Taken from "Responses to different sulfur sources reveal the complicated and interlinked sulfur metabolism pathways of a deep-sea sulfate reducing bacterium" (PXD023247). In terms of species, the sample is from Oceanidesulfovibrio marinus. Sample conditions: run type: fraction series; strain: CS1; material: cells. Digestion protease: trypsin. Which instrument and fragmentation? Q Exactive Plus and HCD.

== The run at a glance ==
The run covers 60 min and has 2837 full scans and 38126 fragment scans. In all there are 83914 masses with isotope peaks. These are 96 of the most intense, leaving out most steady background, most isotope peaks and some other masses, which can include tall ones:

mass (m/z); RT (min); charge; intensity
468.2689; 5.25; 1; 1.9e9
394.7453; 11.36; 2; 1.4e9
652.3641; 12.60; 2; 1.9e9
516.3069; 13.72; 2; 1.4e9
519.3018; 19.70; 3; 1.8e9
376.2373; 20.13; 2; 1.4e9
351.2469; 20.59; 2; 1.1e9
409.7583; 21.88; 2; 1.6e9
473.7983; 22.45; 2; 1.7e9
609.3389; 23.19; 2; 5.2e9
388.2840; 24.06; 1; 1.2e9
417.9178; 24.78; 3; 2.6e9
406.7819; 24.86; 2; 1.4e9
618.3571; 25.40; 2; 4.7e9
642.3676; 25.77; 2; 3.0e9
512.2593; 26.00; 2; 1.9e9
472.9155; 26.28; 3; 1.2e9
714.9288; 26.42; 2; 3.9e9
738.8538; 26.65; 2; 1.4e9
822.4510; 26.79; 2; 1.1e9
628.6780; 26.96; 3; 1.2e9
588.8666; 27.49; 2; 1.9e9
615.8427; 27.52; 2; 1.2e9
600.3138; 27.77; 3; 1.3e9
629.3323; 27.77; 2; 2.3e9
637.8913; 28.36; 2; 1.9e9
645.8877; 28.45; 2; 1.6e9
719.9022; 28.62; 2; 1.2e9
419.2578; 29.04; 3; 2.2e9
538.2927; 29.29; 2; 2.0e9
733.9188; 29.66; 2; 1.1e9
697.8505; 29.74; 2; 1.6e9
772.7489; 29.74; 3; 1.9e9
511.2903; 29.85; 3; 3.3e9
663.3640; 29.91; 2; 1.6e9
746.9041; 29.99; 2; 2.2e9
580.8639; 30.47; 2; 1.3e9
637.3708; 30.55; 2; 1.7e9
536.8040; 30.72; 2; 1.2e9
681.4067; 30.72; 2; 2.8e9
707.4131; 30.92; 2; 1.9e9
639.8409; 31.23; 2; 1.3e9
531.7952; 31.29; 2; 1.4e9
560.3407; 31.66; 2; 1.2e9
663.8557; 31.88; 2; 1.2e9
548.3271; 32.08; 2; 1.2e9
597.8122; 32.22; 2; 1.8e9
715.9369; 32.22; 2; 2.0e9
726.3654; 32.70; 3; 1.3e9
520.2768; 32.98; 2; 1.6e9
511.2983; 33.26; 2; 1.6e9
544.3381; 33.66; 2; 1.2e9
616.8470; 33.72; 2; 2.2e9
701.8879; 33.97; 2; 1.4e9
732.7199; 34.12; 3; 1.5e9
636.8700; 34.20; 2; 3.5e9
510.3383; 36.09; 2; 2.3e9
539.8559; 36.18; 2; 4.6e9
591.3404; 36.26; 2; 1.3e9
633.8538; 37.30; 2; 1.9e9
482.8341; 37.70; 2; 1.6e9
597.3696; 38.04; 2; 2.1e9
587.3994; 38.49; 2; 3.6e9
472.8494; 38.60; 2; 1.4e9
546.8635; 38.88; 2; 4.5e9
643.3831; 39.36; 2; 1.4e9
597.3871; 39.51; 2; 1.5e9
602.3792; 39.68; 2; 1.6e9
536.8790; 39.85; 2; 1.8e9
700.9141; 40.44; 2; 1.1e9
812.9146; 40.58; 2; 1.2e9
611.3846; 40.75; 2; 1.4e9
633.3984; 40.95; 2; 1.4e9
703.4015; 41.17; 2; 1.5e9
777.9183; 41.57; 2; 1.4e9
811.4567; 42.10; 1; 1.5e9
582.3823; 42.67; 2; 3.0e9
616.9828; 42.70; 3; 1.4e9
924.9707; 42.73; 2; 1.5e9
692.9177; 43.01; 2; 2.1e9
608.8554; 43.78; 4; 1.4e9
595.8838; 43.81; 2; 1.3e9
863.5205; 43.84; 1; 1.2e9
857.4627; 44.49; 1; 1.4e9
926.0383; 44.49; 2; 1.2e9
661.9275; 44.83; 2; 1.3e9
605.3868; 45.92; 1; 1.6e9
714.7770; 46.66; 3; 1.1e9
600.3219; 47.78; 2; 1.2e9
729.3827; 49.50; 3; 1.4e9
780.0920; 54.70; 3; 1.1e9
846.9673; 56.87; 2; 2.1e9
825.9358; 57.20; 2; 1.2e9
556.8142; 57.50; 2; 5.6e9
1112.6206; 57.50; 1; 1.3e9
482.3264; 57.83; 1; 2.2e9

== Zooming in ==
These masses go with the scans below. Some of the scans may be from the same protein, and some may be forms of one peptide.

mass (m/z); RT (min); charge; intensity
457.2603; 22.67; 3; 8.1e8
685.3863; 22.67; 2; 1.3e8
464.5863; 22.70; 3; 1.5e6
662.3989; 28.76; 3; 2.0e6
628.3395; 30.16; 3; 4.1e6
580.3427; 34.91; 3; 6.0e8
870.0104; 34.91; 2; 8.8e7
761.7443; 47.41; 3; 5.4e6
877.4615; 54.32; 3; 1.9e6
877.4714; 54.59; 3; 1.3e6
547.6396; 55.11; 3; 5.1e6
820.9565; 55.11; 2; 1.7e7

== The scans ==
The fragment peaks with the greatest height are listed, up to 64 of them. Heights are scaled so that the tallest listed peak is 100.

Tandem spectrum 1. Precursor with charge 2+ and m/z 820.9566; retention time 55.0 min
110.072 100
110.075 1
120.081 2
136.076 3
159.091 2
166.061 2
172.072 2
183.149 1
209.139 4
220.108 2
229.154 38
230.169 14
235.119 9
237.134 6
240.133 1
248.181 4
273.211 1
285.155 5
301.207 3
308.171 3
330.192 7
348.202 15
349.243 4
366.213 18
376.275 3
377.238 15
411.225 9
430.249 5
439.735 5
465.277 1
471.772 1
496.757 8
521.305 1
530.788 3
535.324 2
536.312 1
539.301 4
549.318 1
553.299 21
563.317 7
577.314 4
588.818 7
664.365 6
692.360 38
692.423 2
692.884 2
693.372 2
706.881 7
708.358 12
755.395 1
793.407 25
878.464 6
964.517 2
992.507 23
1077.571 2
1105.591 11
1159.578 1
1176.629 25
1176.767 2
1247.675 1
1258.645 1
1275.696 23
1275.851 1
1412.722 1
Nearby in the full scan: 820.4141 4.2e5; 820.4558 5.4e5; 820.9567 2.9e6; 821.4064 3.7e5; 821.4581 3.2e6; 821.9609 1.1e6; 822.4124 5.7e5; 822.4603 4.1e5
Putative peptide: (+229.16)-AEFMLGNIAVHPL [very high]
Protein: Phosphoenolpyruvate synthase (DQK91_06945, A0A6P1ZK04)
Fragment matches: Imm-H = 110.072; Imm-F = 120.081; int GN = 172.072; int VH-28 = 209.139; y2 = 229.154; whole tag = 230.169; int HP = 235.119; int VH = 237.134; a1 = 273.211; int LGN = 285.155; b1 = 301.207; int AVH = 308.171; y3-18 = 348.202; y3 = 366.213; b2 = 430.249; y4 = 465.277; a3 = 549.318; b3 = 577.314; b11^2 = 706.881; b4 = 708.358; b6 = 878.464; a7 = 964.517; b7 = 992.507; b8 = 1105.591; b9 = 1176.629; b10 = 1275.696

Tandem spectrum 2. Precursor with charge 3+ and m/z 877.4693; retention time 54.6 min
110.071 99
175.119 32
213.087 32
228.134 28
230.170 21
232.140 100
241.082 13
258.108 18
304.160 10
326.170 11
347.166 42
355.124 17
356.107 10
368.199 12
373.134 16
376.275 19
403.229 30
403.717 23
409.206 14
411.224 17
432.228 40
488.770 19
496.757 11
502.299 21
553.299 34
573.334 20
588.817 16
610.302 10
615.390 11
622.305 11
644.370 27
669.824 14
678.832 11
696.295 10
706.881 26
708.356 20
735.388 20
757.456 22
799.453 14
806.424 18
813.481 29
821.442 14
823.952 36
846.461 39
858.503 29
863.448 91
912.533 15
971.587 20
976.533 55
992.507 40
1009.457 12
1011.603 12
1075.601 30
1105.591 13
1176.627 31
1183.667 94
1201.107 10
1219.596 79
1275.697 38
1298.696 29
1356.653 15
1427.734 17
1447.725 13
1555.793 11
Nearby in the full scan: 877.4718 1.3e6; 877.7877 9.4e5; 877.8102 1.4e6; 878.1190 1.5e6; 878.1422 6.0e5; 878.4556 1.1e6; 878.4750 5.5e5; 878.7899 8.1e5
Putative peptide: (+229.16)-M(+15.99)GSTIAGLVQEDPDLTLAAVVER [high]
Fragment matches: y1 = 175.119; whole tag = 230.170; y2 = 304.160; int PDL = 326.170; int QED-18 = 355.124; int QED = 373.134; y3 = 403.229; y4 = 502.299; y5 = 573.334; b4 = 622.305; y6 = 644.370; b5 = 735.388; y7 = 757.456; b7-64 = 799.453; b6 = 806.424; y8 = 858.503; b7 = 863.448; b8-64 = 912.533; y9 = 971.587; b8 = 976.533; b9-64 = 1011.603; b9 = 1075.601; y11 = 1183.667; y12 = 1298.696; y13 = 1427.734; b12 = 1447.725; y14 = 1555.793

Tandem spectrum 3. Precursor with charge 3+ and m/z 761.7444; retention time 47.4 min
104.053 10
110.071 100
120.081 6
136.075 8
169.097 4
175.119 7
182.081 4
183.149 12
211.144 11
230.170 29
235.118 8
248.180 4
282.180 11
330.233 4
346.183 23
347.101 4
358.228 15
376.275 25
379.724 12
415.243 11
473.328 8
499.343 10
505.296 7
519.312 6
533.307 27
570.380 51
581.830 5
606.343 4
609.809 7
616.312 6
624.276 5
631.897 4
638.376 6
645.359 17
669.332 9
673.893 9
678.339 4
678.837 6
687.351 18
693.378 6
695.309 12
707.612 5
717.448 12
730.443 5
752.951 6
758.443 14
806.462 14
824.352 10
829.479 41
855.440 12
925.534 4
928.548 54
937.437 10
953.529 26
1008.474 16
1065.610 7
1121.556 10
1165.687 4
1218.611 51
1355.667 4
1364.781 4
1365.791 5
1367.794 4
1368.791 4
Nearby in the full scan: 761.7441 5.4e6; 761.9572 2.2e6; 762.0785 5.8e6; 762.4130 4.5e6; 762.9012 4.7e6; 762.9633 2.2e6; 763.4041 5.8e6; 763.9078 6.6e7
Putative peptide: (+229.16)-MLGNIAVHPLALEAYDNGR [very high]
Protein: Phosphoenolpyruvate synthase (DQK91_06945, A0A6P1ZK04)
Fragment matches: Imm-M = 104.053; Imm-H = 110.071; Imm-Y = 136.075; y1 = 175.119; int PL-28 = 183.149; int PL = 211.144; whole tag = 230.170; int HP = 235.118; int PLA = 282.180; y3 = 346.183; b8^2 = 533.307; b9^2 = 581.830; y11^2 = 609.809; y5 = 624.276; b10^2 = 638.376; b4 = 645.359; y12-18^2 = 669.332; b11^2 = 673.893; y12^2 = 678.339; y12^2+i = 678.837; y6 = 695.309; b12^2 = 730.443; b5 = 758.443; y7 = 824.352; b6 = 829.479; b7 = 928.548; y8 = 937.437; y9 = 1008.474; b8 = 1065.610; y10 = 1121.556; y11 = 1218.611; y12 = 1355.667

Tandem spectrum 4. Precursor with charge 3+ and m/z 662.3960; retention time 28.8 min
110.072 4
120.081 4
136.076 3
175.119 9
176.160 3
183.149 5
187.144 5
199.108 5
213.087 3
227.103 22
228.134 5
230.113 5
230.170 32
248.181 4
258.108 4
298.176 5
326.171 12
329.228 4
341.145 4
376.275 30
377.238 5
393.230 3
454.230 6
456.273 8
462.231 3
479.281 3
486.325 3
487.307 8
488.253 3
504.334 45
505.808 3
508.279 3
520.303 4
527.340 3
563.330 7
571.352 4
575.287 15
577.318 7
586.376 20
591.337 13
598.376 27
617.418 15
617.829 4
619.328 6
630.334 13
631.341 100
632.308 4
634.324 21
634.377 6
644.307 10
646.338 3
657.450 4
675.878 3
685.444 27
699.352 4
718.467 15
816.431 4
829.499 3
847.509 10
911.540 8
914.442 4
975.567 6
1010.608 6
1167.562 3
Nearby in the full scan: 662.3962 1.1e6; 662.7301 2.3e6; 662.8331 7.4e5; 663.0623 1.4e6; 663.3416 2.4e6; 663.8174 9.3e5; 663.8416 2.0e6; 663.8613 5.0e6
Putative peptide: IK(+229.16)DVPEVQETIQK(+229.16) [very high]
Protein: Phosphoenolpyruvate synthase (DQK91_06945, A0A6P1ZK04)
Fragment matches: whole tag = 230.170; int VPE = 326.171; y1 = 376.275; int PEVQ = 454.230; b6^2 = 456.273; y6-18^2 = 479.281; y2-18 = 486.325; y2-17 = 487.307; y2 = 504.334; b7^2 = 505.808; b3 = 586.376; y3 = 617.418; a4 = 657.450; b10-18^2 = 675.878; b4 = 685.444; y4 = 718.467; y5-18 = 829.499; y5 = 847.509; b6 = 911.540; y6 = 975.567; b7 = 1010.608

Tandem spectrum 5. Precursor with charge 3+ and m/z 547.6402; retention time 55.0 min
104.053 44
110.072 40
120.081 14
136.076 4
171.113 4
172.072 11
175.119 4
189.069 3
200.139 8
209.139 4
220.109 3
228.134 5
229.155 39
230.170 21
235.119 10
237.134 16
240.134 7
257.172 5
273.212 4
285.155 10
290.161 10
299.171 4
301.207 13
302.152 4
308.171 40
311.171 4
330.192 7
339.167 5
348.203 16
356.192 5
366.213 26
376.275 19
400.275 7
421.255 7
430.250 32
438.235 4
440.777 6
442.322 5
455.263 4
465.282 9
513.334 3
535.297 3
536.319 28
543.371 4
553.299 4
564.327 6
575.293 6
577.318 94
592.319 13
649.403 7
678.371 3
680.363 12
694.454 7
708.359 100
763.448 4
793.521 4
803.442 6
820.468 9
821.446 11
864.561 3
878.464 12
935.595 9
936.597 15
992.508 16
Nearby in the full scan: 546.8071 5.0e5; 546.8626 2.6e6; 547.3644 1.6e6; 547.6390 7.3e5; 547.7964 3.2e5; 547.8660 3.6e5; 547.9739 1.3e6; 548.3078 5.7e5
Same neutral mass as scan 1, at another charge and at about the same time. Recurring here: scan 1's b2, b3, b4, b6, b7, y2, y3 and y4.
Putative peptide: (+229.16)-AEFMLGNIAVHPL [very high]
Protein: Phosphoenolpyruvate synthase (DQK91_06945, A0A6P1ZK04)
Fragment matches: Imm-M = 104.053; Imm-H = 110.072; Imm-F = 120.081; int LG = 171.113; int GN = 172.072; int NI-28 = 200.139; int VH-28 = 209.139; int NI = 228.134; y2 = 229.155; whole tag = 230.170; int HP = 235.119; int VH = 237.134; a1 = 273.212; int LGN = 285.155; int NIA = 299.171; b1 = 301.207; int MLG = 302.152; int AVH = 308.171; y3-18 = 348.203; int GNIA = 356.192; y3 = 366.213; int IAVH = 421.255; b2 = 430.250; y4 = 465.282; y5 = 536.319; b3 = 577.318; y6 = 649.403; a4 = 680.363; b4 = 708.359; y7 = 763.448; y8 = 820.468; b5 = 821.446; b6 = 878.464; b7 = 992.508

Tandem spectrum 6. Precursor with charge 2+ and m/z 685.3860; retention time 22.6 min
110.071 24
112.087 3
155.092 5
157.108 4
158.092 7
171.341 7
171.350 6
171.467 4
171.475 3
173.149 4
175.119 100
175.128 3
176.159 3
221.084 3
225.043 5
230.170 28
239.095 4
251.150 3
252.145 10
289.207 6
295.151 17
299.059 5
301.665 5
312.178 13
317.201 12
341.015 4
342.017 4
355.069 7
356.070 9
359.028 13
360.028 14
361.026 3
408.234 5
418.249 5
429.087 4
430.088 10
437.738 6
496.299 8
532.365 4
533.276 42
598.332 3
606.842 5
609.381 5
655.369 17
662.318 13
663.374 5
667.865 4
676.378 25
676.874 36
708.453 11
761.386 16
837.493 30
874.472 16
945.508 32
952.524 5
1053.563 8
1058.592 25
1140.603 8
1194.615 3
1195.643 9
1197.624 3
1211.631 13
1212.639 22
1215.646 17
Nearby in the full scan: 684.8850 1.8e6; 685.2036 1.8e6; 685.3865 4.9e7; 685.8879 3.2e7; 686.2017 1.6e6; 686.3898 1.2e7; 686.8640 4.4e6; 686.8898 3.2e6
Putative peptide: (+229.16)-STDEVLAIHR [very high]
Protein: Phosphoenolpyruvate synthase (DQK91_06945, A0A6P1ZK04)
Fragment matches: Imm-H = 110.071; Imm-R-17 = 112.087; y1-18 = 157.108; y1-17 = 158.092; y1 = 175.119; whole tag = 230.170; int IH = 251.150; a1 = 289.207; y2-17 = 295.151; y2 = 312.178; b1 = 317.201; y3-17 = 408.234; b2 = 418.249; y4 = 496.299; b3 = 533.276; b9^2 = 598.332; y5 = 609.381; b4 = 662.318; prec-18^2 = 676.378; prec-17^2 = 676.874; y6 = 708.453; b5 = 761.386; y7 = 837.493; b6 = 874.472; b7 = 945.508; y8 = 952.524; y9 = 1053.563; b8 = 1058.592; b9 = 1195.643

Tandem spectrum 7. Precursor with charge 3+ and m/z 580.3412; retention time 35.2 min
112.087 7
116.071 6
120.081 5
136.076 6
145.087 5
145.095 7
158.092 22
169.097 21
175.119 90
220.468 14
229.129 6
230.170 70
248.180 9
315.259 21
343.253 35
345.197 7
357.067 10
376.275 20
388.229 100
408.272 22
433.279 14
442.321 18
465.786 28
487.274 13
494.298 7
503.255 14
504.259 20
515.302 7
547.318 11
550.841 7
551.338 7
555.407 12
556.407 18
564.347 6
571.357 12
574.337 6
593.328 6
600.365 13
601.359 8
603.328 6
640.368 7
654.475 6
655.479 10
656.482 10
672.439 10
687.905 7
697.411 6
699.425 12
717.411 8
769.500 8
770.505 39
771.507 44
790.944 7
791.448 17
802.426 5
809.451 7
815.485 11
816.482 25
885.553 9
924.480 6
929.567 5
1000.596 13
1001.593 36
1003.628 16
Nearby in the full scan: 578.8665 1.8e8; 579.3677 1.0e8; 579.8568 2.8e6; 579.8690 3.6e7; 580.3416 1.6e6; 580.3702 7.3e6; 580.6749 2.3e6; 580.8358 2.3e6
Putative peptide: (+229.16)-K(+229.16)LDDYVSLATR [high]
Protein: Phosphoenolpyruvate synthase (DQK91_06945, A0A6P1ZK04)
Fragment matches: Imm-R-17 = 112.087; Imm-Y = 136.076; y1-17 = 158.092; y1 = 175.119; whole tag = 230.170; b3^2 = 408.272; b4^2 = 465.786; y5 = 547.318; prec-18^3 = 574.337; b7^2 = 640.368; b8-18^2 = 687.905; y7-18 = 791.448; y7 = 809.451; y8 = 924.480

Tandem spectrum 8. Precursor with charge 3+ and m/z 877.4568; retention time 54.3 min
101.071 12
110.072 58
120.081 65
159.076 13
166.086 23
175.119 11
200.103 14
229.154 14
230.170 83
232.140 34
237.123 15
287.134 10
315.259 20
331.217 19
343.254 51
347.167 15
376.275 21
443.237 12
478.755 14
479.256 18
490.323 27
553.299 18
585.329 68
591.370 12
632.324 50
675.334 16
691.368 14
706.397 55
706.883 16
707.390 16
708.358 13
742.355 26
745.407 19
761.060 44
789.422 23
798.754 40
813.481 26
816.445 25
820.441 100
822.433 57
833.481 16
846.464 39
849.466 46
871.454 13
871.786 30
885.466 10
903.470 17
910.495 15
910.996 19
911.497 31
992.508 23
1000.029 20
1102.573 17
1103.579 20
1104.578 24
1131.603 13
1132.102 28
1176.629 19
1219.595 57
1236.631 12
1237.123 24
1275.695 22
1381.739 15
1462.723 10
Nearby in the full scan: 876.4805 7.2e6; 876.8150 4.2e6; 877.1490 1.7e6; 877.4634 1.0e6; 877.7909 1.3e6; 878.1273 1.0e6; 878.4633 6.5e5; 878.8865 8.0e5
Compared with scan 3, this peptide measures about 347.14 Da heavier. Recurring here: that scan's y1. Moved by the same mass, divided by the ion's charge: that scan's b4 to 992.508 (b7 here), b6 to 1176.629 (b9 here), b7 to 1275.695 (b10 here), b8^2 to 706.883 (b11^2 here).
Putative peptide: (+229.16)-AEFMLGNIAVHPLALEAYDNGR [high]
Protein: Phosphoenolpyruvate synthase (DQK91_06945, A0A6P1ZK04)
Fragment matches: Imm-H = 110.072; Imm-F = 120.081; y1 = 175.119; whole tag = 230.170; y2 = 232.140; b11^2 = 706.883; b11^2+i = 707.390; b4 = 708.358; prec-18^3 = 871.454; prec-17^3 = 871.786; b7 = 992.508; b9 = 1176.629; b10 = 1275.695

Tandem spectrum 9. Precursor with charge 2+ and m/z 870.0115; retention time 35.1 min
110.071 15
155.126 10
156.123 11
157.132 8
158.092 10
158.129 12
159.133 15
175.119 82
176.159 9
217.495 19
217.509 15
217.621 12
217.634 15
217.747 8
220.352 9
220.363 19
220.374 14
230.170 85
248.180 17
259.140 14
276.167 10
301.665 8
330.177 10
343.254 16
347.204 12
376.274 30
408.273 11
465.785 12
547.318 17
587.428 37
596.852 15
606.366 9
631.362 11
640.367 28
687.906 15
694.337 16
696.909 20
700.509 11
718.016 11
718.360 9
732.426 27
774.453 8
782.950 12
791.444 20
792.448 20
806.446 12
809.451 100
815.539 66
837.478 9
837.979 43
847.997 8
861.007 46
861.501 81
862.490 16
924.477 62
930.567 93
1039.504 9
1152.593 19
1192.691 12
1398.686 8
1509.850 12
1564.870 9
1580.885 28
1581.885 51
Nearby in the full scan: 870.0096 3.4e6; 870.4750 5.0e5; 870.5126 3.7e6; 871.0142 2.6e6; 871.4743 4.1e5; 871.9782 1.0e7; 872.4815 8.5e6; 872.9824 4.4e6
Same neutral mass as scan 7, in a different charge state and at about the same time. The peaks in common include scan 7's b7^2, y1, y5, y7 and y8.
Putative peptide: (+229.16)-K(+229.16)LDDYVSLATR [very high]
Protein: Phosphoenolpyruvate synthase (DQK91_06945, A0A6P1ZK04)
Fragment matches: y1-17 = 158.092; y1 = 175.119; whole tag = 230.170; y2-17 = 259.140; y2 = 276.167; y3-17 = 330.177; y3 = 347.204; y5 = 547.318; b1 = 587.428; b6^2 = 596.852; b7-18^2 = 631.362; b7^2 = 640.367; b8-18^2 = 687.906; b8^2 = 696.909; b2 = 700.509; b9^2 = 732.426; b10^2 = 782.950; y7-18 = 791.444; y7 = 809.451; b3 = 815.539; prec-18^2 = 861.007; prec-17^2 = 861.501; y8 = 924.477; b4 = 930.567; y9 = 1039.504; y10 = 1152.593; b6 = 1192.691

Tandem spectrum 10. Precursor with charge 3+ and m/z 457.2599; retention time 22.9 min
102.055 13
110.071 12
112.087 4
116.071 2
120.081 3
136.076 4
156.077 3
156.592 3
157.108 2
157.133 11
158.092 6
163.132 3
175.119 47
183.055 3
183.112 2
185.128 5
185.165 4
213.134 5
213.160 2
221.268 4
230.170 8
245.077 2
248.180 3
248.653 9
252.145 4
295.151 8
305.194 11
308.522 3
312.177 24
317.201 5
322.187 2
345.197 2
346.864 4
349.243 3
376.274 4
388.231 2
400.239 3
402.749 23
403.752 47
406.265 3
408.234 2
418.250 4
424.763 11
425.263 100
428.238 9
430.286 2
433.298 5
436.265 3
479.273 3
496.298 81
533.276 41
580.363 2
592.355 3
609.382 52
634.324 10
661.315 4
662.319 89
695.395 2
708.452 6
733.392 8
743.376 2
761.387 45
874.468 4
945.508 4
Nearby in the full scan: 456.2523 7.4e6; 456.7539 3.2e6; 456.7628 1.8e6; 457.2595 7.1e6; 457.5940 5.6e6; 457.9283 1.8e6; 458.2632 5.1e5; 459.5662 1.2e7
The same neutral mass as scan 6, in a different charge state and at about the same time. The peaks in common include that scan's b5, b6, b7, y1, y2, y4, y5 and y6.
Putative peptide: (+229.16)-STDEVLAIHR [very high]
Protein: Phosphoenolpyruvate synthase (DQK91_06945, A0A6P1ZK04)
Fragment matches: Imm-E = 102.055; Imm-H = 110.071; Imm-R-17 = 112.087; y2^2 = 156.592; y1-18 = 157.108; int LA-28 = 157.133; y1-17 = 158.092; y1 = 175.119; int LA = 185.128; int VL-28 = 185.165; y3^2 = 213.134; int VL = 213.160; whole tag = 230.170; int DE = 245.077; y4^2 = 248.653; y2-17 = 295.151; y5^2 = 305.194; y2 = 312.177; b1 = 317.201; int AIH = 322.187; b2-18 = 400.239; y3-17 = 408.234; b2 = 418.250; y3 = 425.263; y4-17 = 479.273; y4 = 496.298; b3 = 533.276; y5-17 = 592.355; y5 = 609.382; a4 = 634.324; b4 = 662.319; y6 = 708.452; a5 = 733.392; b5-18 = 743.376; b5 = 761.387; b6 = 874.468; b7 = 945.508

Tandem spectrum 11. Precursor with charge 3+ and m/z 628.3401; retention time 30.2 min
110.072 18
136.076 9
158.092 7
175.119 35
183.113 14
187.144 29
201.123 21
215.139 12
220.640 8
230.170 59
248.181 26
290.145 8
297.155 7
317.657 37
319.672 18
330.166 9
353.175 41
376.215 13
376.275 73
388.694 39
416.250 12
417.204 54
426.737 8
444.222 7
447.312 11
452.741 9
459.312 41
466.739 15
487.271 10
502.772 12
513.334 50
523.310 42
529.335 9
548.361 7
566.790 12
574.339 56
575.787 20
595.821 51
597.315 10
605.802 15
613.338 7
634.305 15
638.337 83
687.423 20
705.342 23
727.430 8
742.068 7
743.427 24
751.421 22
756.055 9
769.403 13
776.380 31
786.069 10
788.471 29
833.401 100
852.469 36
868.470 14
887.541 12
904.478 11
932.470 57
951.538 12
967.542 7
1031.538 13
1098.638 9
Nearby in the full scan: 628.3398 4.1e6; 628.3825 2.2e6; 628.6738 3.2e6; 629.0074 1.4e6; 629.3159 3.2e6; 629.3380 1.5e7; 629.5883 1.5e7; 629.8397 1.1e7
Putative peptide: (+229.16)-EQM(+15.99)AAGVVTLDM(+15.99)K(+229.16) [very high]
Protein: Phosphoenolpyruvate synthase (DQK91_06945, A0A6P1ZK04)
Fragment matches: whole tag = 230.170; y3^2 = 319.672; int TLD = 330.166; y4^2 = 376.215; y1 = 376.275; y5^2 = 426.737; y2-64 = 459.312; b2 = 487.271; y2 = 523.310; y3-64 = 574.339; b3 = 634.305; y3 = 638.337; y4-64 = 687.423; b4 = 705.342; y4 = 751.421; b6-64 = 769.403; b5 = 776.380; y5-64 = 788.471; b6 = 833.401; y5 = 852.469; b7-64 = 868.470; y6-64 = 887.541; a7 = 904.478; b7 = 932.470; y6 = 951.538; b8-64 = 967.542; b8 = 1031.538

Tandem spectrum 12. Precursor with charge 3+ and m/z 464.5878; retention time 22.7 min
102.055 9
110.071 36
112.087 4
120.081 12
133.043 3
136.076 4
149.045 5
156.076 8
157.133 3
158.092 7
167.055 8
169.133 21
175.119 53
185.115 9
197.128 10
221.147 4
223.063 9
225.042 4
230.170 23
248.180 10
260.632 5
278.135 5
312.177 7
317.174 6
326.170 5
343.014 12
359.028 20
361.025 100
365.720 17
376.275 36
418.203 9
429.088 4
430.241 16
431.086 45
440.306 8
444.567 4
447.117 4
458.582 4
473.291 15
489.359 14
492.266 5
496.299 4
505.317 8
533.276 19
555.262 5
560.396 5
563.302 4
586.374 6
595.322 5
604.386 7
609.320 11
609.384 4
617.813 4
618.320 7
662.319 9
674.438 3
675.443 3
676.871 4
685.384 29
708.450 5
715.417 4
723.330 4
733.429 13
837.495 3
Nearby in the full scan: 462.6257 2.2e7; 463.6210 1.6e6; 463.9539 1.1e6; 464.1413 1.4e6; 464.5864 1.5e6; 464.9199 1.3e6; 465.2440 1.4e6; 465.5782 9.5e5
Relative to scan 10, the neutral mass is about 21.98 Da heavier. Shared peaks include that scan's y1, y2, y4, y5 and y6. Shifted by that mass: scan 10's b3 to 555.262.
Putative peptide: (+229.16)-STDEVLAIHR with a sodium ion in place of a proton (+21.982 Da); the site is not settled [high]
Protein: Phosphoenolpyruvate synthase (DQK91_06945, A0A6P1ZK04)
Fragment matches: Imm-E = 102.055; Imm-H = 110.071; Imm-R-17 = 112.087; y1-17 = 158.092; y1 = 175.119; whole tag = 230.170; y2 = 312.177; prec-18^3 = 458.582; y4 = 496.299; b3 = 555.262; b9^2 = 609.320; y5 = 609.384; y6 = 708.450; y7 = 837.495

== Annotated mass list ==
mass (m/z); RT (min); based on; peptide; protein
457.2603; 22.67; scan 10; (+229.16)-STDEVLAIHR; Phosphoenolpyruvate synthase (A0A6P1ZK04)
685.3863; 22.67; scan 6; (+229.16)-STDEVLAIHR; Phosphoenolpyruvate synthase (A0A6P1ZK04)
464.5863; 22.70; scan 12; (+229.16)-STDEVLAIHR with a sodium ion in place of a proton (+21.982 Da) (unlocalised); Phosphoenolpyruvate synthase (A0A6P1ZK04)
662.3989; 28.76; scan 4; IK(+229.16)DVPEVQETIQK(+229.16); Phosphoenolpyruvate synthase (A0A6P1ZK04)
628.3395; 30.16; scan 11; (+229.16)-EQM(+15.99)AAGVVTLDM(+15.99)K(+229.16); Phosphoenolpyruvate synthase (A0A6P1ZK04)
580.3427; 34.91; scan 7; (+229.16)-K(+229.16)LDDYVSLATR; Phosphoenolpyruvate synthase (A0A6P1ZK04)
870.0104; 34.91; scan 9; (+229.16)-K(+229.16)LDDYVSLATR; Phosphoenolpyruvate synthase (A0A6P1ZK04)
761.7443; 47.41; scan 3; (+229.16)-MLGNIAVHPLALEAYDNGR; Phosphoenolpyruvate synthase (A0A6P1ZK04)
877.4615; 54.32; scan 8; (+229.16)-AEFMLGNIAVHPLALEAYDNGR; Phosphoenolpyruvate synthase (A0A6P1ZK04)
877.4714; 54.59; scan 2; (+229.16)-M(+15.99)GSTIAGLVQEDPDLTLAAVVER; -
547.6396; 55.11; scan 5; (+229.16)-AEFMLGNIAVHPL; Phosphoenolpyruvate synthase (A0A6P1ZK04)
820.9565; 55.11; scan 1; (+229.16)-AEFMLGNIAVHPL; Phosphoenolpyruvate synthase (A0A6P1ZK04)

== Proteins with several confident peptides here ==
- Scans 1, 3, 4, 5, 6, 7, 8, 9, 10, 11 and 12: 7 peptides of Phosphoenolpyruvate synthase (DQK91_06945, A0A6P1ZK04). These scans cover residues 631-652, 674-686, 712-721, 729-739 and 792-804 of its 1201 residues.